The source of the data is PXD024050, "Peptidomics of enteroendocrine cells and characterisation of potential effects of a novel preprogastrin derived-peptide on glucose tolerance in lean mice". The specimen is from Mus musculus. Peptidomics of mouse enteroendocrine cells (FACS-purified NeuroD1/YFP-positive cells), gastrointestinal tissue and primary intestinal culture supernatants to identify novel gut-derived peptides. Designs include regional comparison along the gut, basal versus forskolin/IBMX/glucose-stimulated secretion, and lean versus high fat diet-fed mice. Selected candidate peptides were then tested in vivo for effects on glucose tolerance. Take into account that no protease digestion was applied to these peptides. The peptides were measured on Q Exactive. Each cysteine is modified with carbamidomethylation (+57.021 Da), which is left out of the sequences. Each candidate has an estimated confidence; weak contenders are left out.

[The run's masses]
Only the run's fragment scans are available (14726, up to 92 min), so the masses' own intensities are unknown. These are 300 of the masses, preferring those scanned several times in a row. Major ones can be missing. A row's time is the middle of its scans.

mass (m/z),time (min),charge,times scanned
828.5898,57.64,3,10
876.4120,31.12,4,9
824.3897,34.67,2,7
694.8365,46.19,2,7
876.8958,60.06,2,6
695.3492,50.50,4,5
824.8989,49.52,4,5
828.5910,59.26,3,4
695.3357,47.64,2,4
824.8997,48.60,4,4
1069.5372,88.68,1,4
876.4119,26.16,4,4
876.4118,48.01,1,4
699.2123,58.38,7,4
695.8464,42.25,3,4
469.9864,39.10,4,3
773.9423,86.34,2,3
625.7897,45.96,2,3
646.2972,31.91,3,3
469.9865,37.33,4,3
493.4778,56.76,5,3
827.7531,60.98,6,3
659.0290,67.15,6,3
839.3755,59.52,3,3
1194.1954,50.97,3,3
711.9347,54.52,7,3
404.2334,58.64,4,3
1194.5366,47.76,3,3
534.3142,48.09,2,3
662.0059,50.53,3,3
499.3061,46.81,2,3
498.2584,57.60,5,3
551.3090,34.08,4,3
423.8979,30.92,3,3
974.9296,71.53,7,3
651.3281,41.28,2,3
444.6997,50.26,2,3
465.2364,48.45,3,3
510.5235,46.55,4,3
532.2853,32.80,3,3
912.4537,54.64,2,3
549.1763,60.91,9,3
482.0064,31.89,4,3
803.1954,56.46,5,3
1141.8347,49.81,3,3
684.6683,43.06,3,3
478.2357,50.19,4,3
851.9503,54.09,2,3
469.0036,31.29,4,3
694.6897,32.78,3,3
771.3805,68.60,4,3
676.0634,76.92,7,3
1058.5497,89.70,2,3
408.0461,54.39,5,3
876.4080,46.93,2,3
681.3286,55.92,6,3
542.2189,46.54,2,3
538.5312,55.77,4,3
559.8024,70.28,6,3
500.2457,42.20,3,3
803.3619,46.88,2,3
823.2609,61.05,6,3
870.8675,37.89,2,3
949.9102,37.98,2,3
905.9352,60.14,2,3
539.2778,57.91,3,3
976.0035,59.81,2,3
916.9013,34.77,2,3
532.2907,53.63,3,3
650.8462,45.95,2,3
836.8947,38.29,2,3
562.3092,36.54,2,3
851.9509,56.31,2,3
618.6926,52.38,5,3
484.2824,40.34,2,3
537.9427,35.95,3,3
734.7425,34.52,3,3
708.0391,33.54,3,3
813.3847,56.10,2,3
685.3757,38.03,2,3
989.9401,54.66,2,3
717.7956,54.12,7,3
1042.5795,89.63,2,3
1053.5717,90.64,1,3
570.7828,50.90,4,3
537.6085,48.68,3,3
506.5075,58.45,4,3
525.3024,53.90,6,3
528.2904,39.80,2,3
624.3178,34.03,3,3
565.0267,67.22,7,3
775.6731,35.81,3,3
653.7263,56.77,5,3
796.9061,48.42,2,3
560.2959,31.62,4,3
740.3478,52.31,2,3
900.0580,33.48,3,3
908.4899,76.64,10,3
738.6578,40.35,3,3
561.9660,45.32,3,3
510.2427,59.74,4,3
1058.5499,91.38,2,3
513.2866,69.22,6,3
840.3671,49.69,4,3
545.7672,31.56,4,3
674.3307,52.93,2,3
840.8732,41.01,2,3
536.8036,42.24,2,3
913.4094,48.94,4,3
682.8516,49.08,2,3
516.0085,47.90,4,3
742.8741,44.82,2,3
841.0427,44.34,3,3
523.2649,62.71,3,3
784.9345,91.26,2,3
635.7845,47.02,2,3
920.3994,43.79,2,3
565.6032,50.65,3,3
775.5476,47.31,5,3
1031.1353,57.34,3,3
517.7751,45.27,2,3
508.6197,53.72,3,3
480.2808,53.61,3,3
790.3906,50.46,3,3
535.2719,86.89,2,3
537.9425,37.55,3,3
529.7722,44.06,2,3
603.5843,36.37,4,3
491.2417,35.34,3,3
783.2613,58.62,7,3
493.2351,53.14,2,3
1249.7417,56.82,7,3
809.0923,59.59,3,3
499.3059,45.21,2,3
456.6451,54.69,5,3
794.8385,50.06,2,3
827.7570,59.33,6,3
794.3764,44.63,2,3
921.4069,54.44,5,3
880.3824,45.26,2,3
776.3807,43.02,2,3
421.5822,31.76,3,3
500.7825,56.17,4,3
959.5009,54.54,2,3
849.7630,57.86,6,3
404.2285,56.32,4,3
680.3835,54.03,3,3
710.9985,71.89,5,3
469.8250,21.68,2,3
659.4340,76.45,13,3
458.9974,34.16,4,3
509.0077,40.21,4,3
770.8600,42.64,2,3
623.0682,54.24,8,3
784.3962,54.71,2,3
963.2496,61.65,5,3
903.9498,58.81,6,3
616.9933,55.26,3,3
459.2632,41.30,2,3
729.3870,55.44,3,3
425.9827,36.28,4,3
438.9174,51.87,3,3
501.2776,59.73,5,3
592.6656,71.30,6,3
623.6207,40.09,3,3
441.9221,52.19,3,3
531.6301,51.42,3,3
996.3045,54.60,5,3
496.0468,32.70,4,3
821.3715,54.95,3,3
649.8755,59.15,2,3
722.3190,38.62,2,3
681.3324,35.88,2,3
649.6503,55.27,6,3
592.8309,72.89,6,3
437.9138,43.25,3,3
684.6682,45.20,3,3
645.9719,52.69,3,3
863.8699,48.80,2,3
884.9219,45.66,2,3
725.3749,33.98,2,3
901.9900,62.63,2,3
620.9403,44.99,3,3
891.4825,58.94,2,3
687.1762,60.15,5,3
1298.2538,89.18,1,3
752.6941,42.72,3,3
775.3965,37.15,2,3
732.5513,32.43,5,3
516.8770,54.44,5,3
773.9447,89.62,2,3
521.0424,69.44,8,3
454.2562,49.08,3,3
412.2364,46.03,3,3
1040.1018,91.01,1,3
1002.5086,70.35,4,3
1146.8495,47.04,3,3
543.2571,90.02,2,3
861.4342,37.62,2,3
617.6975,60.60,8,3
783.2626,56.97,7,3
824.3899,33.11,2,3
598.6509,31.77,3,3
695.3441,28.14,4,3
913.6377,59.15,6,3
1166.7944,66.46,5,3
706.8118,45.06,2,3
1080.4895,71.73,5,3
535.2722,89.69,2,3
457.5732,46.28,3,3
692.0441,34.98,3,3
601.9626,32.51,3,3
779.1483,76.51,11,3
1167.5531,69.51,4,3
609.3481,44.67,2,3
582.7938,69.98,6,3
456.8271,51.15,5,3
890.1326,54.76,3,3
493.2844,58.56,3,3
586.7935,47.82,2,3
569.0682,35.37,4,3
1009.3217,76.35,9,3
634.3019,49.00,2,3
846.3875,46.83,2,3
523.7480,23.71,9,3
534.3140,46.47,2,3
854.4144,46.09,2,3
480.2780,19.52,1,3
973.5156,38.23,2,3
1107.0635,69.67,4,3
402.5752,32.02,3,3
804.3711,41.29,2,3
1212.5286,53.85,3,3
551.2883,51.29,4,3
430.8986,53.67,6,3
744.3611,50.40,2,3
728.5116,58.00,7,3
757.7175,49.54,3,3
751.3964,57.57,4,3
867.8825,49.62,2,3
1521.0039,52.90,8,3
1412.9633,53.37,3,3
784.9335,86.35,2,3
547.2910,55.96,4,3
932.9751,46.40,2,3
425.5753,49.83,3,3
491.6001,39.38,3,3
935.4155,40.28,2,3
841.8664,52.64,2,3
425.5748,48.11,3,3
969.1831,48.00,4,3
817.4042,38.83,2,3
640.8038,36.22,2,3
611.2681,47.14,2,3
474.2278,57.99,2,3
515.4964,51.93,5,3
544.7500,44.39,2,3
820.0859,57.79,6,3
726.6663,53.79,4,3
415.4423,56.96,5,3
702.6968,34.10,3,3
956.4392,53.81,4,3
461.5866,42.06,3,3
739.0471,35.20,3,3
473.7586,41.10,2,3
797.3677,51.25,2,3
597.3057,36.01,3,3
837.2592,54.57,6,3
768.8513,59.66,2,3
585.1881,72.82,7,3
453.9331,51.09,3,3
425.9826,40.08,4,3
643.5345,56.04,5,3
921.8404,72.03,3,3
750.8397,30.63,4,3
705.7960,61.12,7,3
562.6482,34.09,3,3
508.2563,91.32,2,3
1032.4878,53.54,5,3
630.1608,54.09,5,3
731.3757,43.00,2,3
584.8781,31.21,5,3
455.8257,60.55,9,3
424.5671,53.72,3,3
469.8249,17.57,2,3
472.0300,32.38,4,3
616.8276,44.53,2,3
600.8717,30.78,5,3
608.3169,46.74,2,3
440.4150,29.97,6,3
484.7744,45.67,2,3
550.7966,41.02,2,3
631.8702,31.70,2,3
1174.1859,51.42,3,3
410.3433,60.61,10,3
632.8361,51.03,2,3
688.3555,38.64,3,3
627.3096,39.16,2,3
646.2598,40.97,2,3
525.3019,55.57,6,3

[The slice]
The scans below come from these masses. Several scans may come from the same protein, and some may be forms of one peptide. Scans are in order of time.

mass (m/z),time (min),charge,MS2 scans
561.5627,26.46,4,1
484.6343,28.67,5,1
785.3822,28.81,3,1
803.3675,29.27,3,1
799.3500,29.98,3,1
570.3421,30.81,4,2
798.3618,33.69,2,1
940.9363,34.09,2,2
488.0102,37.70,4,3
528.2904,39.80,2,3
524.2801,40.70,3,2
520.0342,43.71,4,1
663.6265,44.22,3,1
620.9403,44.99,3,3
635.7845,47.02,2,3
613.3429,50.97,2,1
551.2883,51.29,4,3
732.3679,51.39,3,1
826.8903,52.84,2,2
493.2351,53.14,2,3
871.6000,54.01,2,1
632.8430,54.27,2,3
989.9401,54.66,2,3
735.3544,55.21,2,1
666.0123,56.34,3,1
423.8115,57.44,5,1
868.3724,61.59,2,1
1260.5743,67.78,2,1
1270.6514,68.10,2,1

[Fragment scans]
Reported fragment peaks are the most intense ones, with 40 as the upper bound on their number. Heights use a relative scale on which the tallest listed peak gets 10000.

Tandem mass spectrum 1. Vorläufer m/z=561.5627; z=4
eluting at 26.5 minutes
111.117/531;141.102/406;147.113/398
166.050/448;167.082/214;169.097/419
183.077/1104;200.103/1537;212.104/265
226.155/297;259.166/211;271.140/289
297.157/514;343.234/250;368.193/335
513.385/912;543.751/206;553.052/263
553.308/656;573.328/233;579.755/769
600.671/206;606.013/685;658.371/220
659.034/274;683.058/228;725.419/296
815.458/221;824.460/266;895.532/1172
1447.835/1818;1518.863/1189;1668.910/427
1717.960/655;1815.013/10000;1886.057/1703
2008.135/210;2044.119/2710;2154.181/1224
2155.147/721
Interpreted peaks: 147.113 -> y1; 343.234 -> y3; 895.532 -> y9; 1447.835 -> y15; 1518.863 -> y16; 1717.960 -> y18; 573.328 -> y18^3+; 1815.013 -> y19; 1886.057 -> y20; 658.371 -> y21^3+; 2044.119 -> y22; 200.103 -> b2; 271.140 -> b3; 815.458 -> y17-NH3^2+; 2154.181 -> y23-H2O; 2155.147 -> y23-NH3; 183.077 -> b2-NH3; 141.102 -> internal AP-CO; 169.097 -> internal AP; 226.155 -> internal PK; 297.157 -> internal PAQ; 368.193 -> internal APAQ; 553.308 -> internal PKGAQA
Call: AQASAPAQAPKGAQAPKGAQAPVK (high)
Protein: Large ribosomal subunit protein eL29 (Rpl29, P47915)

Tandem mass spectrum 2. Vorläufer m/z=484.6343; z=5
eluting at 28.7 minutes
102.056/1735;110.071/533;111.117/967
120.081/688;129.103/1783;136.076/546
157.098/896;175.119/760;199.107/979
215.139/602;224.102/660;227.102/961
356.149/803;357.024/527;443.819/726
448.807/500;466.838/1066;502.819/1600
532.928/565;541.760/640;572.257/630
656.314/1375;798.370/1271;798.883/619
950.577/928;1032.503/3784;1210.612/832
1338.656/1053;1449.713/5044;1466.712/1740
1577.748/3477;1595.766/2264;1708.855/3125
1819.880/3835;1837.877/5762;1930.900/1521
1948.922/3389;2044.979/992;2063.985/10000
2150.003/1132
Interpreted peaks: 175.119 -> y1; 572.257 -> y4; 798.370 -> y6; 541.760 -> y8^2+; 1210.612 -> y9; 1338.656 -> y10; 1466.712 -> y11; 1595.766 -> y12; 1708.855 -> y13; 1837.877 -> y14; 656.314 -> y15^3+; 2063.985 -> y16; 1032.503 -> y16^2+; 356.149 -> b4; 1449.713 -> y11-NH3; 1577.748 -> y12-H2O; 1819.880 -> y14-H2O; 1948.922 -> y15-H2O; 199.107 -> internal PE-CO; 227.102 -> internal PE; 102.056 -> immonium E; 110.071 -> immonium H
Call: NGPSPEELEQQKRQPEHMER (very high)
Protein: Vasodilator-stimulated phosphoprotein (Vasp, P70460)

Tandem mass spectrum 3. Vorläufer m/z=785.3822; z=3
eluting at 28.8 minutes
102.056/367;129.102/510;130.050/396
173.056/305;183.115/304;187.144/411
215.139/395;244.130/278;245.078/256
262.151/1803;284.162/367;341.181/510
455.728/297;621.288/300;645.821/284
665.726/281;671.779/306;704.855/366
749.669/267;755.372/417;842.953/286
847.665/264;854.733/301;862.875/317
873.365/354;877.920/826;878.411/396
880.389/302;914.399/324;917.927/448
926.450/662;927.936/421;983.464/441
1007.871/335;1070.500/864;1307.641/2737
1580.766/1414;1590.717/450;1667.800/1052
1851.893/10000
Interpreted peaks: 262.151 -> y2; 1307.641 -> y12; 704.855 -> y13^2+; 755.372 -> y14^2+; 1580.766 -> y15; 1667.800 -> y16; 877.920 -> y17^2+; 1851.893 -> y18; 926.450 -> y18^2+; 983.464 -> y19^2+; 1070.500 -> y21^2+; 215.139 -> b2; 645.821 -> y12-NH3^2+; 917.927 -> y18-NH3^2+; 284.162 -> b3-H2O; 187.144 -> a2
Call: LTSSNPSSATTPPNPSPGQRDSR (high)
Protein: Kinase suppressor of Ras 1 (Ksr1, Q61097)

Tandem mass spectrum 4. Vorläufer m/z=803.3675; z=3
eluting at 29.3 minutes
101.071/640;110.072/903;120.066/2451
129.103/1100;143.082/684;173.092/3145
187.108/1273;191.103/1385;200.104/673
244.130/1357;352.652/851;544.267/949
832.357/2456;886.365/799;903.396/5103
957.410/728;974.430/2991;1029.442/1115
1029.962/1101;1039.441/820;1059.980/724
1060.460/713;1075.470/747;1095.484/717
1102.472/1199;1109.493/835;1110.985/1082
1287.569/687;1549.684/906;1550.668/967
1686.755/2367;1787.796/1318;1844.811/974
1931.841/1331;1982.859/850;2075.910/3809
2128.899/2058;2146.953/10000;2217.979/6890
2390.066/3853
Interpreted peaks: 120.066 -> y1; 191.103 -> y2; 544.267 -> b5; 352.652 -> b6^2+; 832.357 -> b7; 903.396 -> b8; 974.430 -> b9; 1102.472 -> b10; 1287.569 -> b12; 1549.684 -> b14; 1686.755 -> b15; 1787.796 -> b16; 1844.811 -> b17; 1931.841 -> b18; 2075.910 -> b20; 2146.953 -> b21; 2217.979 -> b22; 1109.493 -> b22^2+; 173.092 -> y2-H2O; 244.130 -> y3-H2O; 886.365 -> b8-NH3; 957.410 -> b9-NH3; 1029.442 -> b20-H2O^2+; 1029.962 -> b20-NH3^2+; 2128.899 -> b21-H2O; 143.082 -> internal AA; 200.104 -> internal QA; 101.071 -> immonium Q; 110.072 -> immonium H
Call: RAMANCQAAQGQYVHTGSSGAAAT (very high)
Protein: Fructose-bisphosphate aldolase B (Aldob, Q91Y97)

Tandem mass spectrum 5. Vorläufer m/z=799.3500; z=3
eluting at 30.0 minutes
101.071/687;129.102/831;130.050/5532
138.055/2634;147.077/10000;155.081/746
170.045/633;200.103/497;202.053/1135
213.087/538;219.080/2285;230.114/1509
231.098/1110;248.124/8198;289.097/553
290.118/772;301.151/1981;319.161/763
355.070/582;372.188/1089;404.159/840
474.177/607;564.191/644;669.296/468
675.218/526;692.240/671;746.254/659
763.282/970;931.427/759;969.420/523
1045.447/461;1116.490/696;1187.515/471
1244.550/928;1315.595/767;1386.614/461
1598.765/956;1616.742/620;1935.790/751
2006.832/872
Interpreted peaks: 147.077 -> y1; 248.124 -> y2; 319.161 -> y3; 219.080 -> b2; 290.118 -> b3; 404.159 -> b4; 564.191 -> b5; 692.240 -> b6; 763.282 -> b7; 1935.790 -> b19; 2006.832 -> b20; 130.050 -> y1-NH3; 230.114 -> y2-H2O; 231.098 -> y2-NH3; 301.151 -> y3-H2O; 372.188 -> y4-H2O; 1616.742 -> y17-NH3; 1045.447 -> y21-NH3^2+; 155.081 -> b2-CH4SO; 675.218 -> b6-NH3; 746.254 -> b7-NH3; 1116.490 -> b23-H2O^2+; 200.103 -> internal QA; 289.097 -> internal CQ; 474.177 -> internal ANCQ; 101.071 -> immonium Q
Call: AM[Oxidation]ANCQAAQGQYVHTGSSGAAATQ (high)
Protein: Fructose-bisphosphate aldolase B (Aldob, Q91Y97)

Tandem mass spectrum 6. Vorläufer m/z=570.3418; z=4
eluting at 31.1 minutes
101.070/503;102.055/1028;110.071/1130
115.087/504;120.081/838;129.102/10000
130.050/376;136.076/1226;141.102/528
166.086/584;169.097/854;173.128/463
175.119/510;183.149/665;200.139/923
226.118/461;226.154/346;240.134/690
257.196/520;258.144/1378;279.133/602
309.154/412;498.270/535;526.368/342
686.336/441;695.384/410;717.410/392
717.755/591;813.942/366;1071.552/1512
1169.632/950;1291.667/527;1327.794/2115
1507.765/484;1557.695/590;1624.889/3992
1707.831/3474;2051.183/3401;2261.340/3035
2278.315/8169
Interpreted peaks: 258.144 -> y3; 1071.552 -> y10; 1624.889 -> y15; 2051.183 -> y19; 717.410 -> y20^3+; 526.368 -> b5; 240.134 -> y3-H2O; 102.055 -> immonium E
Call: KVVAKKPAEKKPTTEEKKPAA (high)
Protein: Large ribosomal subunit protein uL4 (Rpl4, Q9D8E6)

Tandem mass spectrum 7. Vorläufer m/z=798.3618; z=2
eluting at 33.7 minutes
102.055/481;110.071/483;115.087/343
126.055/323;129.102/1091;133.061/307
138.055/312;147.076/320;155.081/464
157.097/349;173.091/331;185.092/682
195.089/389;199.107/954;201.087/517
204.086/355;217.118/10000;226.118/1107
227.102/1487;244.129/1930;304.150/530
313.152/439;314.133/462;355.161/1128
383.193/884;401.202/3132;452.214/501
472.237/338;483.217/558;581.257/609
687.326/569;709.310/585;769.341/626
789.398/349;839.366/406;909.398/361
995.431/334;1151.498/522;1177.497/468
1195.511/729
Interpreted peaks: 217.118 -> y2; 304.150 -> y3; 401.202 -> y4; 472.237 -> y5; 687.326 -> y8; 201.087 -> b2; 909.398 -> b9; 1195.511 -> b13; 102.055 -> y1-H2O; 199.107 -> y2-H2O; 383.193 -> y4-H2O; 1177.497 -> b13-H2O; 173.091 -> a2; 157.097 -> internal PS-CO; 185.092 -> internal PS; 226.118 -> internal PQ; 227.102 -> internal EP; 313.152 -> internal GAPS; 355.161 -> internal EPQ; 452.214 -> internal PEPQ; 483.217 -> internal PQEGA; 581.257 -> internal PEPQE
Call: AEPEPQEGASAGAPSPT (high)
Protein: BTB/POZ domain-containing protein KCTD12 (Kctd12, Q6WVG3)

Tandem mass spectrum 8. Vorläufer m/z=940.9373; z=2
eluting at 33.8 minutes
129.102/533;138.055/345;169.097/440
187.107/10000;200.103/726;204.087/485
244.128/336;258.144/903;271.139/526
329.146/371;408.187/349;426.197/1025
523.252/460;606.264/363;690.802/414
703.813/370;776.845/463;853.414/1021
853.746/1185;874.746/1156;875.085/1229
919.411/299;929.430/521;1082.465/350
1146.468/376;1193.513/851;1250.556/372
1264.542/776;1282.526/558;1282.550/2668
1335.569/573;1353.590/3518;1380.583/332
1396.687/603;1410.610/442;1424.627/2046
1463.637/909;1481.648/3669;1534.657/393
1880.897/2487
Interpreted peaks: 187.107 -> y2; 258.144 -> y3; 329.146 -> b4; 426.197 -> b5; 523.252 -> b6; 1082.465 -> b13; 1282.550 -> b15; 1353.590 -> b16; 1424.627 -> b17; 1481.648 -> b18; 169.097 -> y2-H2O; 408.187 -> b5-H2O; 1193.513 -> b14-H2O; 1264.542 -> b15-H2O; 1335.569 -> b16-H2O; 1463.637 -> b18-H2O; 200.103 -> internal AAG; 271.139 -> internal AAAG
Call: SSGPPPPSGSSGSEAAAGAAAPA (high)
Protein: Caprin-1 (Caprin1, Q60865)

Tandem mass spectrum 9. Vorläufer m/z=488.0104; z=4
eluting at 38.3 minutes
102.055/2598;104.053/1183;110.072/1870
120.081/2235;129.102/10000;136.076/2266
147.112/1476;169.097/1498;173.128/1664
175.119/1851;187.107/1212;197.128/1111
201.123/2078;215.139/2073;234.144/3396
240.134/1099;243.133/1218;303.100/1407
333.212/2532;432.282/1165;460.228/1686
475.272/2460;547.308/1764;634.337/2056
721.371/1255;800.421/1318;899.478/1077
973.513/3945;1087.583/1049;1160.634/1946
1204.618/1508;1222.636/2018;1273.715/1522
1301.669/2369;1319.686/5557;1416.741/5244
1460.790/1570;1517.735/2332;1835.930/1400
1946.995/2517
Interpreted peaks: 147.112 -> y1; 234.144 -> y2; 333.212 -> y3; 432.282 -> y4; 547.308 -> y5; 634.337 -> y6; 721.371 -> y7; 1835.930 -> y17; 243.133 -> b2; 800.421 -> b7; 1517.735 -> b14; 129.102 -> y1-H2O; 215.139 -> a2; 102.055 -> immonium E
Call: IETRDGKLVSESSDVVSK (very high)
Protein: Keratin, type II cytoskeletal 8 (Krt8, P11679) (or a close relative)

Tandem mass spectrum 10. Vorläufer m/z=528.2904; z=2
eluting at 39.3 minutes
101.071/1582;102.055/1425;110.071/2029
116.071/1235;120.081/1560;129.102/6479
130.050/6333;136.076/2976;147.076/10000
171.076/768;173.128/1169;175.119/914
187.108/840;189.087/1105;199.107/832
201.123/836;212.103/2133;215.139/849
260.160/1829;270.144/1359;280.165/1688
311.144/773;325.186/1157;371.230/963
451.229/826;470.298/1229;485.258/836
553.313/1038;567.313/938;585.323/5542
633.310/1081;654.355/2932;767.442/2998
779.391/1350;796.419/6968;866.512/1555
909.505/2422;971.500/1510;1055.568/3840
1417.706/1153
Interpreted peaks: 147.076 -> y1; 260.160 -> y2; 371.230 -> b3; 470.298 -> b4; 585.323 -> b5; 796.419 -> b7; 909.505 -> b8; 130.050 -> y1-NH3; 567.313 -> b5-H2O; 779.391 -> b7-NH3; 1055.568 -> precursor; 212.103 -> internal PN; 325.186 -> internal PNI; 101.071 -> immonium Q; 102.055 -> immonium E
Call: KLEVDPNIQ (very high)
Protein: Keratin, type II cytoskeletal 8 (Krt8, P11679) (or a close relative)

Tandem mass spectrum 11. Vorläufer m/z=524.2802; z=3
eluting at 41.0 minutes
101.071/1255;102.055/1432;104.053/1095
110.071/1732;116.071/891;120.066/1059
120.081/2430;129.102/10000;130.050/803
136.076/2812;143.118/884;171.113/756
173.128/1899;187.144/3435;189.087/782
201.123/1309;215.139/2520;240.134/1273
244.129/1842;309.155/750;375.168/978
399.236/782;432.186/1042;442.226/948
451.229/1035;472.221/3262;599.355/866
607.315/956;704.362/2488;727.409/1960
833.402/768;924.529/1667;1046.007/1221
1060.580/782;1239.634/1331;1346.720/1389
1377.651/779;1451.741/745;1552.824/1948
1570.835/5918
Interpreted peaks: 120.066 -> y1; 130.050 -> b1; 399.236 -> b3; 599.355 -> b5; 727.409 -> b6; 189.087 -> y2-H2O; 924.529 -> b8-H2O; 1346.720 -> b11-H2O; 102.055 -> a1; 215.139 -> a2; 1570.835 -> precursor; 101.071 -> immonium Q; 104.053 -> immonium M; 136.076 -> immonium Y
Call: [Acetyl]-SIRVTQKSYKMST (high)
Protein: Keratin, type II cytoskeletal 8 (Krt8, P11679) (or a close relative)

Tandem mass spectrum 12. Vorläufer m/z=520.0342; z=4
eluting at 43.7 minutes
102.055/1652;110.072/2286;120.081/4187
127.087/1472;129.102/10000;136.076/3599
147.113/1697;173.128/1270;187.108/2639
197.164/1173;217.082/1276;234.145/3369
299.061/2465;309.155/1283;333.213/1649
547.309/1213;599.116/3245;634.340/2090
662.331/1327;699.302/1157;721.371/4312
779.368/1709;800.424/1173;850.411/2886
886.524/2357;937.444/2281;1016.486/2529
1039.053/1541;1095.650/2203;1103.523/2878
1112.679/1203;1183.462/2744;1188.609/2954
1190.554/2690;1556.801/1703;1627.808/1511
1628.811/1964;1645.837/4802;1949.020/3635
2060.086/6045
Relative to scan 9, this peptide measures about 128.10 Da heavier. Recurring here: scan 9's y1, y2, y3, y5, y6 and y7. Moved by the same mass: that scan's b14 to 1645.837 (b15 here).
Interpreted peaks: 147.113 -> y1; 234.145 -> y2; 333.213 -> y3; 547.309 -> y5; 634.340 -> y6; 721.371 -> y7; 850.411 -> y8; 937.444 -> y9; 1949.020 -> y18; 800.424 -> b7; 1645.837 -> b15; 129.102 -> y1-H2O; 1628.811 -> b15-NH3; 1039.053 -> precursor^2+; 102.055 -> immonium E
Call: KIETRDGKLVSESSDVVSK (very high)
Protein: Keratin, type II cytoskeletal 8 (Krt8, P11679) (or a close relative)

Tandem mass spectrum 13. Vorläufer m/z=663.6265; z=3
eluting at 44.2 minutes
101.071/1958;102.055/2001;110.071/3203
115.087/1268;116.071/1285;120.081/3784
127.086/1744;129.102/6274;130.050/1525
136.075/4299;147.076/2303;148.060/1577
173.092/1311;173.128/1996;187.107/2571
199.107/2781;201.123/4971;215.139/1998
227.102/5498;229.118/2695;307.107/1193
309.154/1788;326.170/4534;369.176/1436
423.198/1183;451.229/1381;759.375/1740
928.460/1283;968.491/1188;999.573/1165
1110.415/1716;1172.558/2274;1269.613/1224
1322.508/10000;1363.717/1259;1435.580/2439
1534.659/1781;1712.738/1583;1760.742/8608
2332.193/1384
Interpreted peaks: 147.076 -> y1; 307.107 -> y2; 1110.415 -> y9; 1322.508 -> y11; 1435.580 -> y12; 1534.659 -> y13; 1760.742 -> y15; 229.118 -> b2; 326.170 -> b3; 130.050 -> y1-NH3; 201.123 -> a2; 199.107 -> internal EP-CO; 227.102 -> internal EP; 101.071 -> immonium Q; 102.055 -> immonium E; 110.071 -> immonium H
Call: VEPEVLPDGDHDLEHCQ (very high)
Protein: Fructose-bisphosphate aldolase B (Aldob, Q91Y97)

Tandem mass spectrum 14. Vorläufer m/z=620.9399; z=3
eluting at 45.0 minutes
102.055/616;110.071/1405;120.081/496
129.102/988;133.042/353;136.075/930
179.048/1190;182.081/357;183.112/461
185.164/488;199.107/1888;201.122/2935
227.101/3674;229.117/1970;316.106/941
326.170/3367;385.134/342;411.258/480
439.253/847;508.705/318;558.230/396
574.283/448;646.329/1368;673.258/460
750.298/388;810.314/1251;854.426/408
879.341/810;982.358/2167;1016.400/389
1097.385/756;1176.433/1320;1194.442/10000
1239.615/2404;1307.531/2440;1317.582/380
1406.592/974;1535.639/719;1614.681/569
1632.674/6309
Compared with scan 13, the neutral mass is about 128.06 Da lighter. Recurring here: that scan's b2 and b3. Moved by the same mass: scan 13's y2 to 179.048 (y1 here), y9 to 982.358 (y8 here), y11 to 1194.442 (y10 here), y12 to 1307.531 (y11 here), y13 to 1406.592 (y12 here).
Interpreted peaks: 179.048 -> y1; 316.106 -> y2; 558.230 -> y4; 673.258 -> y5; 810.314 -> y6; 982.358 -> y8; 1097.385 -> y9; 1194.442 -> y10; 1307.531 -> y11; 1406.592 -> y12; 1535.639 -> y13; 1632.674 -> y14; 229.117 -> b2; 326.170 -> b3; 1176.433 -> y10-H2O; 1614.681 -> y14-H2O; 201.122 -> a2; 199.107 -> internal EP-CO; 227.101 -> internal EP; 385.134 -> internal PDGD; 439.253 -> internal PEVL; 102.055 -> immonium E; 110.071 -> immonium H; 133.042 -> immonium C(cam)
Call: VEPEVLPDGDHDLEHC (very high)
Protein: Fructose-bisphosphate aldolase B (Aldob, Q91Y97)

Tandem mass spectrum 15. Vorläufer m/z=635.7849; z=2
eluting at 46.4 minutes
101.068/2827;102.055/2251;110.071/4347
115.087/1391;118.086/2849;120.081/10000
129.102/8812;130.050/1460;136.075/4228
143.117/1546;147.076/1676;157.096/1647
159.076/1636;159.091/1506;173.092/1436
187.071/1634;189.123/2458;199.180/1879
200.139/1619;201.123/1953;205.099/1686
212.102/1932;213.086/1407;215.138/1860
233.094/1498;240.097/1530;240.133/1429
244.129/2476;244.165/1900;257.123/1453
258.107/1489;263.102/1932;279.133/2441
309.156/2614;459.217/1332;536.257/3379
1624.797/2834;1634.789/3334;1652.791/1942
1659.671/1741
Interpreted peaks: 118.086 -> y1; 189.123 -> y2; 233.094 -> b2; 205.099 -> a2; 102.055 -> immonium E; 120.081 -> immonium F
Call: TMTQTEQFDAV (high)
Protein: Sulfotransferase 1B1 (Sult1b1, Q9QWG7)

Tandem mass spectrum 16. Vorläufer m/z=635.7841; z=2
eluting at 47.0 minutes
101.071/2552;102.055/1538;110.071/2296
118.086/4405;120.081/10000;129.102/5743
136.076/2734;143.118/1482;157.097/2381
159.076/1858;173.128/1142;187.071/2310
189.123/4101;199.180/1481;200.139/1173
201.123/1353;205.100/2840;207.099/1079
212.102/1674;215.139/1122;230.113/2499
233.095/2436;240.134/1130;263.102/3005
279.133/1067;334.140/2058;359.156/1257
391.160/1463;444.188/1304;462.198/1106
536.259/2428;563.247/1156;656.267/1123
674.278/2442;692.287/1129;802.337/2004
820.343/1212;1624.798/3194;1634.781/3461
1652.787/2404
Same precursor as scan 15. The peaks in common include that scan's b2, y1 and y2.
Interpreted peaks: 118.086 -> y1; 189.123 -> y2; 233.095 -> b2; 334.140 -> b3; 462.198 -> b4; 563.247 -> b5; 692.287 -> b6; 820.343 -> b7; 444.188 -> b4-H2O; 674.278 -> b6-H2O; 802.337 -> b7-H2O; 205.100 -> a2; 359.156 -> internal QTE; 391.160 -> internal QFD; 101.071 -> immonium Q; 102.055 -> immonium E; 120.081 -> immonium F
Call: TMTQTEQFDAV (very high)
Protein: Sulfotransferase 1B1 (Sult1b1, Q9QWG7)

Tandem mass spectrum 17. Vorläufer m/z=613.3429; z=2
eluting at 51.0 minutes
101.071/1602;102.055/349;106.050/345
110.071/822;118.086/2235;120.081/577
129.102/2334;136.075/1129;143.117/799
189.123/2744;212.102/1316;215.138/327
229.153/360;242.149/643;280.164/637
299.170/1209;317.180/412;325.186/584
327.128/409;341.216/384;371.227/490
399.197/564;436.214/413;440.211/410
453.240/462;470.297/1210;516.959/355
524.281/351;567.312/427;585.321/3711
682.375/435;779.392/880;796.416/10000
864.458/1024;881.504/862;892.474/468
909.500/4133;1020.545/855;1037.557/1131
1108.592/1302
Relative to scan 10, the neutral mass is about 170.11 Da heavier. Shared peaks include scan 10's b3, b4, b5, b7 and b8. Moved by the same mass: scan 10's y1 to 317.180 (y3 here).
Interpreted peaks: 118.086 -> y1; 189.123 -> y2; 317.180 -> y3; 371.227 -> b3; 470.297 -> b4; 585.321 -> b5; 682.375 -> b6; 796.416 -> b7; 909.500 -> b8; 1037.557 -> b9; 1108.592 -> b10; 299.170 -> y3-H2O; 567.312 -> b5-H2O; 779.392 -> b7-NH3; 892.474 -> b8-NH3; 881.504 -> a8; 212.102 -> internal PN; 242.149 -> internal IQ; 325.186 -> internal PNI; 327.128 -> internal DPN; 440.211 -> internal DPNI; 453.240 -> internal PNIQ; 524.281 -> internal PNIQA; 101.071 -> immonium Q; 102.055 -> immonium E
Call: KLEVDPNIQAV (very high)
Protein: Keratin, type II cytoskeletal 8 (Krt8, P11679) (or a close relative)

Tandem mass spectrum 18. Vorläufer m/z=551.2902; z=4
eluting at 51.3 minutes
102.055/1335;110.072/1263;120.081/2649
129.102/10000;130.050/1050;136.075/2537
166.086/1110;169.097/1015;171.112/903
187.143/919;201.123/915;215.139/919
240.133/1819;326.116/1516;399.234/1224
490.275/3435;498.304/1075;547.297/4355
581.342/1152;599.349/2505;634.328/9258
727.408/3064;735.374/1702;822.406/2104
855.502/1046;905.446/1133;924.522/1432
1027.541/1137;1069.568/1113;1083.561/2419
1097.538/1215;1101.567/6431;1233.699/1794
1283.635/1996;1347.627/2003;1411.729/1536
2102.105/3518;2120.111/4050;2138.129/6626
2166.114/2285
Against scan 11, this peptide measures about 631.31 Da heavier. Shared peaks include that scan's b1, b3, b5 and b6.
Interpreted peaks: 166.086 -> y1; 490.275 -> y4; 547.297 -> y5; 634.328 -> y6; 735.374 -> y7; 822.406 -> y8; 1097.538 -> y10; 1347.627 -> y12; 130.050 -> b1; 399.234 -> b3; 498.304 -> b4; 599.349 -> b5; 727.408 -> b6; 855.502 -> b7; 1233.699 -> b10; 905.446 -> y9-CH4SO; 1283.635 -> y12-CH4SO; 1411.729 -> y13-CH4SO; 581.342 -> b5-H2O; 924.522 -> b8-H2O; 102.055 -> a1; 215.139 -> a2; 1101.567 -> precursor^2+; 201.123 -> internal VT; 120.081 -> immonium F; 136.075 -> immonium Y
Call: [Acetyl]-SIRVTQKSYKM[Oxidation]STSGPRAF (very high)
Protein: Keratin, type II cytoskeletal 8 (Krt8, P11679) (or a close relative)

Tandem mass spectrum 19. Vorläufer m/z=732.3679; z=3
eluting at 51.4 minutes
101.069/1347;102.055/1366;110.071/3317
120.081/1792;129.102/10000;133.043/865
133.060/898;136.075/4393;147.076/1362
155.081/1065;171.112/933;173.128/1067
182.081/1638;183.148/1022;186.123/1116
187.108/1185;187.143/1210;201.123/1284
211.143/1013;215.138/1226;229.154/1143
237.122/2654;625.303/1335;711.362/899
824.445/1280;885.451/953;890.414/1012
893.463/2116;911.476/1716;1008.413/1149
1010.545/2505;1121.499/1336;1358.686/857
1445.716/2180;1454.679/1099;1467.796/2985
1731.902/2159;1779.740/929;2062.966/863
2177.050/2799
Interpreted peaks: 133.060 -> y1; 711.362 -> b6; 824.445 -> b7; 911.476 -> b8; 1010.545 -> b9; 893.463 -> b8-H2O; 102.055 -> immonium E; 133.043 -> immonium C(cam); 136.075 -> immonium Y
Call: [Acetyl]-ACARPLISVYSEKGESSGKN (high)
Protein: Large ribosomal subunit protein uL4 (Rpl4, Q9D8E6)

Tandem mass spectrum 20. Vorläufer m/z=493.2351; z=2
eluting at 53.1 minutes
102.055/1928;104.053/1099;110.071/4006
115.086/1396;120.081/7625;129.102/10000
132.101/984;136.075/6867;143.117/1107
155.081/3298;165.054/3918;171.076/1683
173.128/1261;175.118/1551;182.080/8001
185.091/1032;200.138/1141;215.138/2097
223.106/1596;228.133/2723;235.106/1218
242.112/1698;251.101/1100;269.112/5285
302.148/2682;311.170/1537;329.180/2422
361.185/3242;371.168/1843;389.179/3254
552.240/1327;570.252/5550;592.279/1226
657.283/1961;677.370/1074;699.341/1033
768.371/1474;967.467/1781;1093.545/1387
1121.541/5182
Interpreted peaks: 182.080 -> y1; 269.112 -> y2; 570.252 -> y5; 657.283 -> y6; 228.133 -> b3; 329.180 -> b4; 251.101 -> y2-H2O; 552.240 -> y5-H2O; 311.170 -> b4-H2O; 699.341 -> b8-H2O; 200.138 -> a3; 155.081 -> internal PG; 185.091 -> internal SP; 215.138 -> internal LT; 235.106 -> internal FS; 242.112 -> internal SPG; 302.148 -> internal PGF; 389.179 -> internal SPGF; 120.081 -> immonium F; 136.075 -> immonium Y
Call: GGLTSPGFSY (very high)
Protein: Keratin, type II cytoskeletal 8 (Krt8, P11679) (or a close relative)

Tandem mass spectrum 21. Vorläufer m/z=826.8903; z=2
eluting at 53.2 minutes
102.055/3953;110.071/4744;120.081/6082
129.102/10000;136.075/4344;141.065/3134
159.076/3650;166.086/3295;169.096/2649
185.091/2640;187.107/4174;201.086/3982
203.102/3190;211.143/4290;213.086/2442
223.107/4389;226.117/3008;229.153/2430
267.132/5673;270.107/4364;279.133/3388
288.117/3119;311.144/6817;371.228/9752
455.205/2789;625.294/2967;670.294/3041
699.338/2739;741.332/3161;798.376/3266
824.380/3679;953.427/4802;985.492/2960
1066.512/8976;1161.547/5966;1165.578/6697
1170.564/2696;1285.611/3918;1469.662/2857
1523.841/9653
Interpreted peaks: 166.086 -> y1; 267.132 -> y2; 824.380 -> y7; 953.427 -> y8; 1066.512 -> y9; 1165.578 -> y10; 798.376 -> y14^2+; 159.076 -> b2; 288.117 -> b3; 985.492 -> b9; 1170.564 -> b11; 141.065 -> b2-H2O; 270.107 -> b3-H2O; 102.055 -> immonium E; 120.081 -> immonium F
Call: GTEAEVLERANDTTF (very high)
Protein: 4-trimethylaminobutyraldehyde dehydrogenase (Aldh9a1, Q9JLJ2)

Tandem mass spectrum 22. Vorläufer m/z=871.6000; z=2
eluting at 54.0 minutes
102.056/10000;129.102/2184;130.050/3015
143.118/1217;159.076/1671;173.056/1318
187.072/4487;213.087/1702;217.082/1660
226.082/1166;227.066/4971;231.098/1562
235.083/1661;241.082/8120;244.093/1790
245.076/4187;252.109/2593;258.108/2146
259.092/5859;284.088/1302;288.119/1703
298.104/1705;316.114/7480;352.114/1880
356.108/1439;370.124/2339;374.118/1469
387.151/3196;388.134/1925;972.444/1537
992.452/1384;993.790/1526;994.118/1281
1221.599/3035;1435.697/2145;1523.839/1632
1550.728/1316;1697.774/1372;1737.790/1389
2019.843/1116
Interpreted peaks: -
Call: unknown

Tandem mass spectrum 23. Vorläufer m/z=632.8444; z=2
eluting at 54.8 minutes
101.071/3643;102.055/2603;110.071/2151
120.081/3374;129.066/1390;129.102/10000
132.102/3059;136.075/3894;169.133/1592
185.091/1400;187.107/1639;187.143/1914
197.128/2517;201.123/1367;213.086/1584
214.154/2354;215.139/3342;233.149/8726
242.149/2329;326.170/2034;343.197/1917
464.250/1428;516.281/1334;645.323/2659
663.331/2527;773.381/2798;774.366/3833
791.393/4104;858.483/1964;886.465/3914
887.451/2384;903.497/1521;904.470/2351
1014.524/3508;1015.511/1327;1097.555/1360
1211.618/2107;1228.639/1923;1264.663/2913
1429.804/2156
Interpreted peaks: 132.102 -> y1; 233.149 -> y2; 242.149 -> b2; 791.393 -> b6; 904.470 -> b7; 215.139 -> y2-H2O; 343.197 -> y3-H2O; 516.281 -> b4-NH3; 645.323 -> b5-NH3; 773.381 -> b6-H2O; 774.366 -> b6-NH3; 886.465 -> b7-H2O; 887.451 -> b7-NH3; 1014.524 -> b8-H2O; 1015.511 -> b8-NH3; 101.071 -> a1; 214.154 -> a2; 102.055 -> immonium E; 136.075 -> immonium Y
Call: QIKYEELQTL (very high)
Protein: Keratin, type II cytoskeletal 8 (Krt8, P11679) (or a close relative)

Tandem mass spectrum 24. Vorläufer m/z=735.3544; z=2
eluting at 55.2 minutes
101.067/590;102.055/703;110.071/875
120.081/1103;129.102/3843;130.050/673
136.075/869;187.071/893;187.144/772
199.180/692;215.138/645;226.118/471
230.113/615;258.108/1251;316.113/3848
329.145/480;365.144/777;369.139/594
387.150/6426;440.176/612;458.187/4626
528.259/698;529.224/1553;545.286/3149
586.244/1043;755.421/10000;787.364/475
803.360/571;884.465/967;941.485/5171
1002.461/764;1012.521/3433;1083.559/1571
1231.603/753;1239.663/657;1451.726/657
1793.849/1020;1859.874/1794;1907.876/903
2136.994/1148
Interpreted peaks: 545.286 -> y4; 755.421 -> y6; 884.465 -> y7; 941.485 -> y8; 1012.521 -> y9; 1083.559 -> y10; 130.050 -> b1; 316.113 -> b3; 387.150 -> b4; 458.187 -> b5; 529.224 -> b6; 586.244 -> b7; 528.259 -> y4-NH3; 369.139 -> b4-H2O; 440.176 -> b5-H2O; 102.055 -> a1; 187.071 -> internal AD; 258.108 -> internal ADA; 329.145 -> internal ADAA
Call: [Acetyl]-SADAAAGEPLPRLC (very high)
Protein: Na(+)/H(+) exchange regulatory cofactor NHE-RF1 (Nherf1, P70441)

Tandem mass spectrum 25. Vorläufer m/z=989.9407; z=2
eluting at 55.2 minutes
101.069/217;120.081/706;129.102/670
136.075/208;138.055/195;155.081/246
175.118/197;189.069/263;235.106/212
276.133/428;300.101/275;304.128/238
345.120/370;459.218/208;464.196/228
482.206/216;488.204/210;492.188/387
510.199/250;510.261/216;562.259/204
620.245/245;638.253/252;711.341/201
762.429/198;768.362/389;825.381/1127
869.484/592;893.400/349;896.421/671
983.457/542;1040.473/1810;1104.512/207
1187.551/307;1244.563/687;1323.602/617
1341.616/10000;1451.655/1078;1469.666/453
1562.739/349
Interpreted peaks: 175.118 -> y1; 510.261 -> y4; 711.341 -> y6; 768.362 -> y7; 825.381 -> y8; 896.421 -> y9; 983.457 -> y10; 1040.473 -> y11; 1187.551 -> y12; 1244.563 -> y13; 1341.616 -> y14; 1469.666 -> y15; 189.069 -> b2; 510.199 -> b5; 638.253 -> b6; 1323.602 -> y14-H2O; 1451.655 -> y15-H2O; 345.120 -> b4-H2O; 492.188 -> b5-H2O; 620.245 -> b6-H2O; 482.206 -> a5; 155.081 -> internal PG; 235.106 -> internal SF; 276.133 -> internal FQ; 120.081 -> immonium F
Call: GMSSFQPGFGSAGGSNTFSR (very high)
Protein: Keratin, type II cytoskeletal 8 (Krt8, P11679) (or a close relative)

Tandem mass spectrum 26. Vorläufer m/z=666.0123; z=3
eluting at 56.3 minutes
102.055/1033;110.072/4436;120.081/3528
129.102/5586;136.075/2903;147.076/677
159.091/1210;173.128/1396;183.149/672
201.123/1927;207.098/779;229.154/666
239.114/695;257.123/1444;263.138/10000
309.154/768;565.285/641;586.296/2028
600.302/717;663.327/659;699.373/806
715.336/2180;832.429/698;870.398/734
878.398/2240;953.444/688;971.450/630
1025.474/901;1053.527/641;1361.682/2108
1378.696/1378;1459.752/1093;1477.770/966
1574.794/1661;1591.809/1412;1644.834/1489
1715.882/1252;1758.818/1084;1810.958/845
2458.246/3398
Interpreted peaks: 263.138 -> y2; 257.123 -> b3; 1378.696 -> b14; 1477.770 -> b15; 1591.809 -> b16; 715.336 -> y7-NH3; 239.114 -> b3-H2O; 1361.682 -> b14-NH3; 1459.752 -> b15-H2O; 1574.794 -> b16-NH3; 1644.834 -> b17-H2O; 1715.882 -> b18-H2O; 110.072 -> immonium H; 120.081 -> immonium F
Call: QAGTSKPLHSSGINVNAAPF (high)
Protein: Caprin-1 (Caprin1, Q60865)

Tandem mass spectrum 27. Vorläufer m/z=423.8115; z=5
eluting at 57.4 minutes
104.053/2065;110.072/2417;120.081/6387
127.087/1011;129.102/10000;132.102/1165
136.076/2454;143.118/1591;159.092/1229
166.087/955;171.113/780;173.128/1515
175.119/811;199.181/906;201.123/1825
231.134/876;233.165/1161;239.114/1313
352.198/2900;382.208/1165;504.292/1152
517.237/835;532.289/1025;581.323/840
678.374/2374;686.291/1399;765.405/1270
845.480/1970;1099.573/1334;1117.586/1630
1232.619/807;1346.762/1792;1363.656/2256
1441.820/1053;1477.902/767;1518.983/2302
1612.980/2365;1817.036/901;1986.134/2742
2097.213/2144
Interpreted peaks: 581.323 -> y4; 678.374 -> y5; 765.405 -> y6; 1117.586 -> y9; 1232.619 -> y10; 1363.656 -> y11; 239.114 -> b2; 352.198 -> b3; 129.102 -> y1-H2O; 1099.573 -> y9-H2O; 532.289 -> b5-H2O; 104.053 -> immonium M; 110.072 -> immonium H; 120.081 -> immonium F
Call: THLPTAMMDHSKSPFMRK (high)
Protein: Sulfotransferase 1B1 (Sult1b1, Q9QWG7)

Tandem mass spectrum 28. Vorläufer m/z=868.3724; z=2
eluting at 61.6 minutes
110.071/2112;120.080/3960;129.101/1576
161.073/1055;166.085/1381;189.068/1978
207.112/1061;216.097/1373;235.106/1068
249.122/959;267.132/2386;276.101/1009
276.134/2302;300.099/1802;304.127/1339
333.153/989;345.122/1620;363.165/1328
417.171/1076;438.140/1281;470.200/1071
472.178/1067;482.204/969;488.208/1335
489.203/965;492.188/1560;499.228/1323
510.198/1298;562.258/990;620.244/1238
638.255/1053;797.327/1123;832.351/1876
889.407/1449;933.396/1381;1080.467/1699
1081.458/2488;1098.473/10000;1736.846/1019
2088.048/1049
Compared with scan 25, the neutral mass is about 243.14 Da lighter. Shared peaks include scan 25's b2, b5 and b6. Moved by the same mass: scan 25's y4 to 267.132 (y2 here), y14 to 1098.473 (y12 here).
Interpreted peaks: 166.085 -> y1; 267.132 -> y2; 1098.473 -> y12; 189.068 -> b2; 276.101 -> b3; 510.198 -> b5; 638.255 -> b6; 249.122 -> y2-H2O; 363.165 -> y3-H2O; 1080.467 -> y12-H2O; 1081.458 -> y12-NH3; 345.122 -> b4-H2O; 492.188 -> b5-H2O; 620.244 -> b6-H2O; 161.073 -> a2; 482.204 -> a5; 207.112 -> internal SF-CO; 216.097 -> internal NT; 235.106 -> internal SF; 276.134 -> internal FQ; 120.080 -> immonium F
Call: GMSSFQPGFGSAGGSNTF (high)
Protein: Keratin, type II cytoskeletal 8 (Krt8, P11679) (or a close relative)

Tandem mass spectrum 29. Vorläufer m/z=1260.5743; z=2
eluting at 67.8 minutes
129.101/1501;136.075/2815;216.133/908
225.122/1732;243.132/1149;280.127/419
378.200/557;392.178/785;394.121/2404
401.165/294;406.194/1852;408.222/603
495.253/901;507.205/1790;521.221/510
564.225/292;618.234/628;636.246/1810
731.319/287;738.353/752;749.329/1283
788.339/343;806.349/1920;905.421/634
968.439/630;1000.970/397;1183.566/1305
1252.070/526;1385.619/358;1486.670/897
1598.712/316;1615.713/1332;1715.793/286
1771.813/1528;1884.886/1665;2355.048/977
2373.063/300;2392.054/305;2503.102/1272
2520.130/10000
Interpreted peaks: 280.127 -> y2; 408.222 -> y3; 495.253 -> y4; 738.353 -> y6; 968.439 -> y8; 1183.566 -> y10; 1385.619 -> y12; 1486.670 -> y13; 1615.713 -> y14; 1771.813 -> y16; 1884.886 -> y17; 243.132 -> b2; 406.194 -> b3; 521.221 -> b4; 636.246 -> b5; 749.329 -> b6; 806.349 -> b7; 905.421 -> b8; 2355.048 -> b21; 2373.063 -> y21-H2O; 225.122 -> b2-H2O; 618.234 -> b5-H2O; 731.319 -> b6-H2O; 788.339 -> b7-H2O; 378.200 -> a3; 2520.130 -> precursor; 216.133 -> internal SK; 392.178 -> internal LYD; 394.121 -> internal YDD; 401.165 -> internal DDLG; 507.205 -> internal LYDD; 136.075 -> immonium Y
Call: [Acetyl]-SLYDDLGVETSDSKTEGWSKNF (very high)
Protein: Splicing factor 45 (Rbm17, Q8JZX4)

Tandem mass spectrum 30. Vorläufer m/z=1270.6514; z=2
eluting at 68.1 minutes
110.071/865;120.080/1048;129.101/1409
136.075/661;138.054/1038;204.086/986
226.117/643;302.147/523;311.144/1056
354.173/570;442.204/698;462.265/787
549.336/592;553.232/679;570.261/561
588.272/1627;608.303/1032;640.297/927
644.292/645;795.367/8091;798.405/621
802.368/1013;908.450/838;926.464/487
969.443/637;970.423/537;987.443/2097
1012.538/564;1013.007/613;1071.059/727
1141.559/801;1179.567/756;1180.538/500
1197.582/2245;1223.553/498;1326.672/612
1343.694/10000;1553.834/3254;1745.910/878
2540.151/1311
Interpreted peaks: 442.204 -> y4; 570.261 -> y5; 795.367 -> y7; 908.450 -> y8; 1343.694 -> y12; 1553.834 -> y14; 1071.059 -> y20^2+; 644.292 -> b6; 802.368 -> b8; 987.443 -> b10; 1197.582 -> b12; 1745.910 -> b17; 553.232 -> y5-NH3; 1326.672 -> y12-NH3; 969.443 -> b10-H2O; 970.423 -> b10-NH3; 1179.567 -> b12-H2O; 1180.538 -> b12-NH3; 226.117 -> internal QP; 302.147 -> internal PFG; 354.173 -> internal PQQ; 549.336 -> internal PPLQI; 588.272 -> internal PFGTGQ; 640.297 -> internal PQQSAQ; 110.071 -> immonium H; 120.080 -> immonium F
Call: GNLDPFGTGQPLPPLQIPQQSAQH (high)
Protein: Protein transport protein Sec31A (Sec31a, Q3UPL0)

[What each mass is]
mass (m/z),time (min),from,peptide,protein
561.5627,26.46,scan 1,AQASAPAQAPKGAQAPKGAQAPVK,Rpl29
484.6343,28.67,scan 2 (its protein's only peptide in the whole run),NGPSPEELEQQKRQPEHMER,Vasp (rests on one peptide)
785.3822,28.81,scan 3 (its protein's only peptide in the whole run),LTSSNPSSATTPPNPSPGQRDSR,Ksr1 (rests on one peptide)
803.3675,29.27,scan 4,RAMANCQAAQGQYVHTGSSGAAAT,Aldob
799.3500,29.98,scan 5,AM[Oxidation]ANCQAAQGQYVHTGSSGAAATQ,Aldob
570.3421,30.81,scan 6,KVVAKKPAEKKPTTEEKKPAA,Rpl4
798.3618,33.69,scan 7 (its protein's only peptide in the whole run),AEPEPQEGASAGAPSPT,Kctd12 (rests on one peptide)
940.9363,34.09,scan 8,SSGPPPPSGSSGSEAAAGAAAPA,Caprin1
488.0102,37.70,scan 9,IETRDGKLVSESSDVVSK,Krt8 (or a close relative)
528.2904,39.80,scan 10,KLEVDPNIQ,Krt8 (or a close relative)
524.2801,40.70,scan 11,[Acetyl]-SIRVTQKSYKMST,Krt8 (or a close relative)
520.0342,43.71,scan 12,KIETRDGKLVSESSDVVSK,Krt8 (or a close relative)
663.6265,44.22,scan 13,VEPEVLPDGDHDLEHCQ,Aldob
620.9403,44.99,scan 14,VEPEVLPDGDHDLEHC,Aldob
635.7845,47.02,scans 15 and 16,TMTQTEQFDAV,Sult1b1
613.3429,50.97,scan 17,KLEVDPNIQAV,Krt8 (or a close relative)
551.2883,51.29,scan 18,[Acetyl]-SIRVTQKSYKM[Oxidation]STSGPRAF,Krt8 (or a close relative)
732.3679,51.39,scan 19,[Acetyl]-ACARPLISVYSEKGESSGKN,Rpl4
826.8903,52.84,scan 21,GTEAEVLERANDTTF,Aldh9a1
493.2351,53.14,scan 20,GGLTSPGFSY,Krt8 (or a close relative)
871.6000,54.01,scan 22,unlabelled,-
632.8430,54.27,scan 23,QIKYEELQTL,Krt8 (or a close relative)
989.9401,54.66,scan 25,GMSSFQPGFGSAGGSNTFSR,Krt8 (or a close relative)
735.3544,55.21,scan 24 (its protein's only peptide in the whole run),[Acetyl]-SADAAAGEPLPRLC,Nherf1 (rests on one peptide)
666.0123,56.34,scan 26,QAGTSKPLHSSGINVNAAPF,Caprin1
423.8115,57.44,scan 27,THLPTAMMDHSKSPFMRK,Sult1b1
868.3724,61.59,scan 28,GMSSFQPGFGSAGGSNTF,Krt8 (or a close relative)
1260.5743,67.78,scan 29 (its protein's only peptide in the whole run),[Acetyl]-SLYDDLGVETSDSKTEGWSKNF,Rbm17 (rests on one peptide)
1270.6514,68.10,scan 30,GNLDPFGTGQPLPPLQIPQQSAQH,Sec31a

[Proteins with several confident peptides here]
- Scans 4, 5, 13 and 14: 4 peptides of Fructose-bisphosphate aldolase B (Aldob, Q91Y97). These scans cover residues 187-203 and 331-355 of its 364 residues.
- Scans 6 and 19: 2 peptides of Large ribosomal subunit protein uL4 (Rpl4, Q9D8E6). These scans cover residues 2-21 and 399-419 of its 419 residues.
- Scans 8 and 26: 2 peptides of Caprin-1 (Caprin1, Q60865). These scans cover residues 14-36 and 492-511 of its 707 residues.
- Scans 9, 10, 11, 12, 17, 18, 20, 23, 25 and 28: 10 peptides of Keratin, type II cytoskeletal 8 (Krt8, P11679). These scans cover residues 2-20, 83-93, 289-298, 434-463 and 472-490 of its 490 residues.
- Scans 15, 16 and 27: 2 peptides of Sulfotransferase 1B1 (Sult1b1, Q9QWG7). These scans cover residues 242-259 and 270-280 of its 299 residues.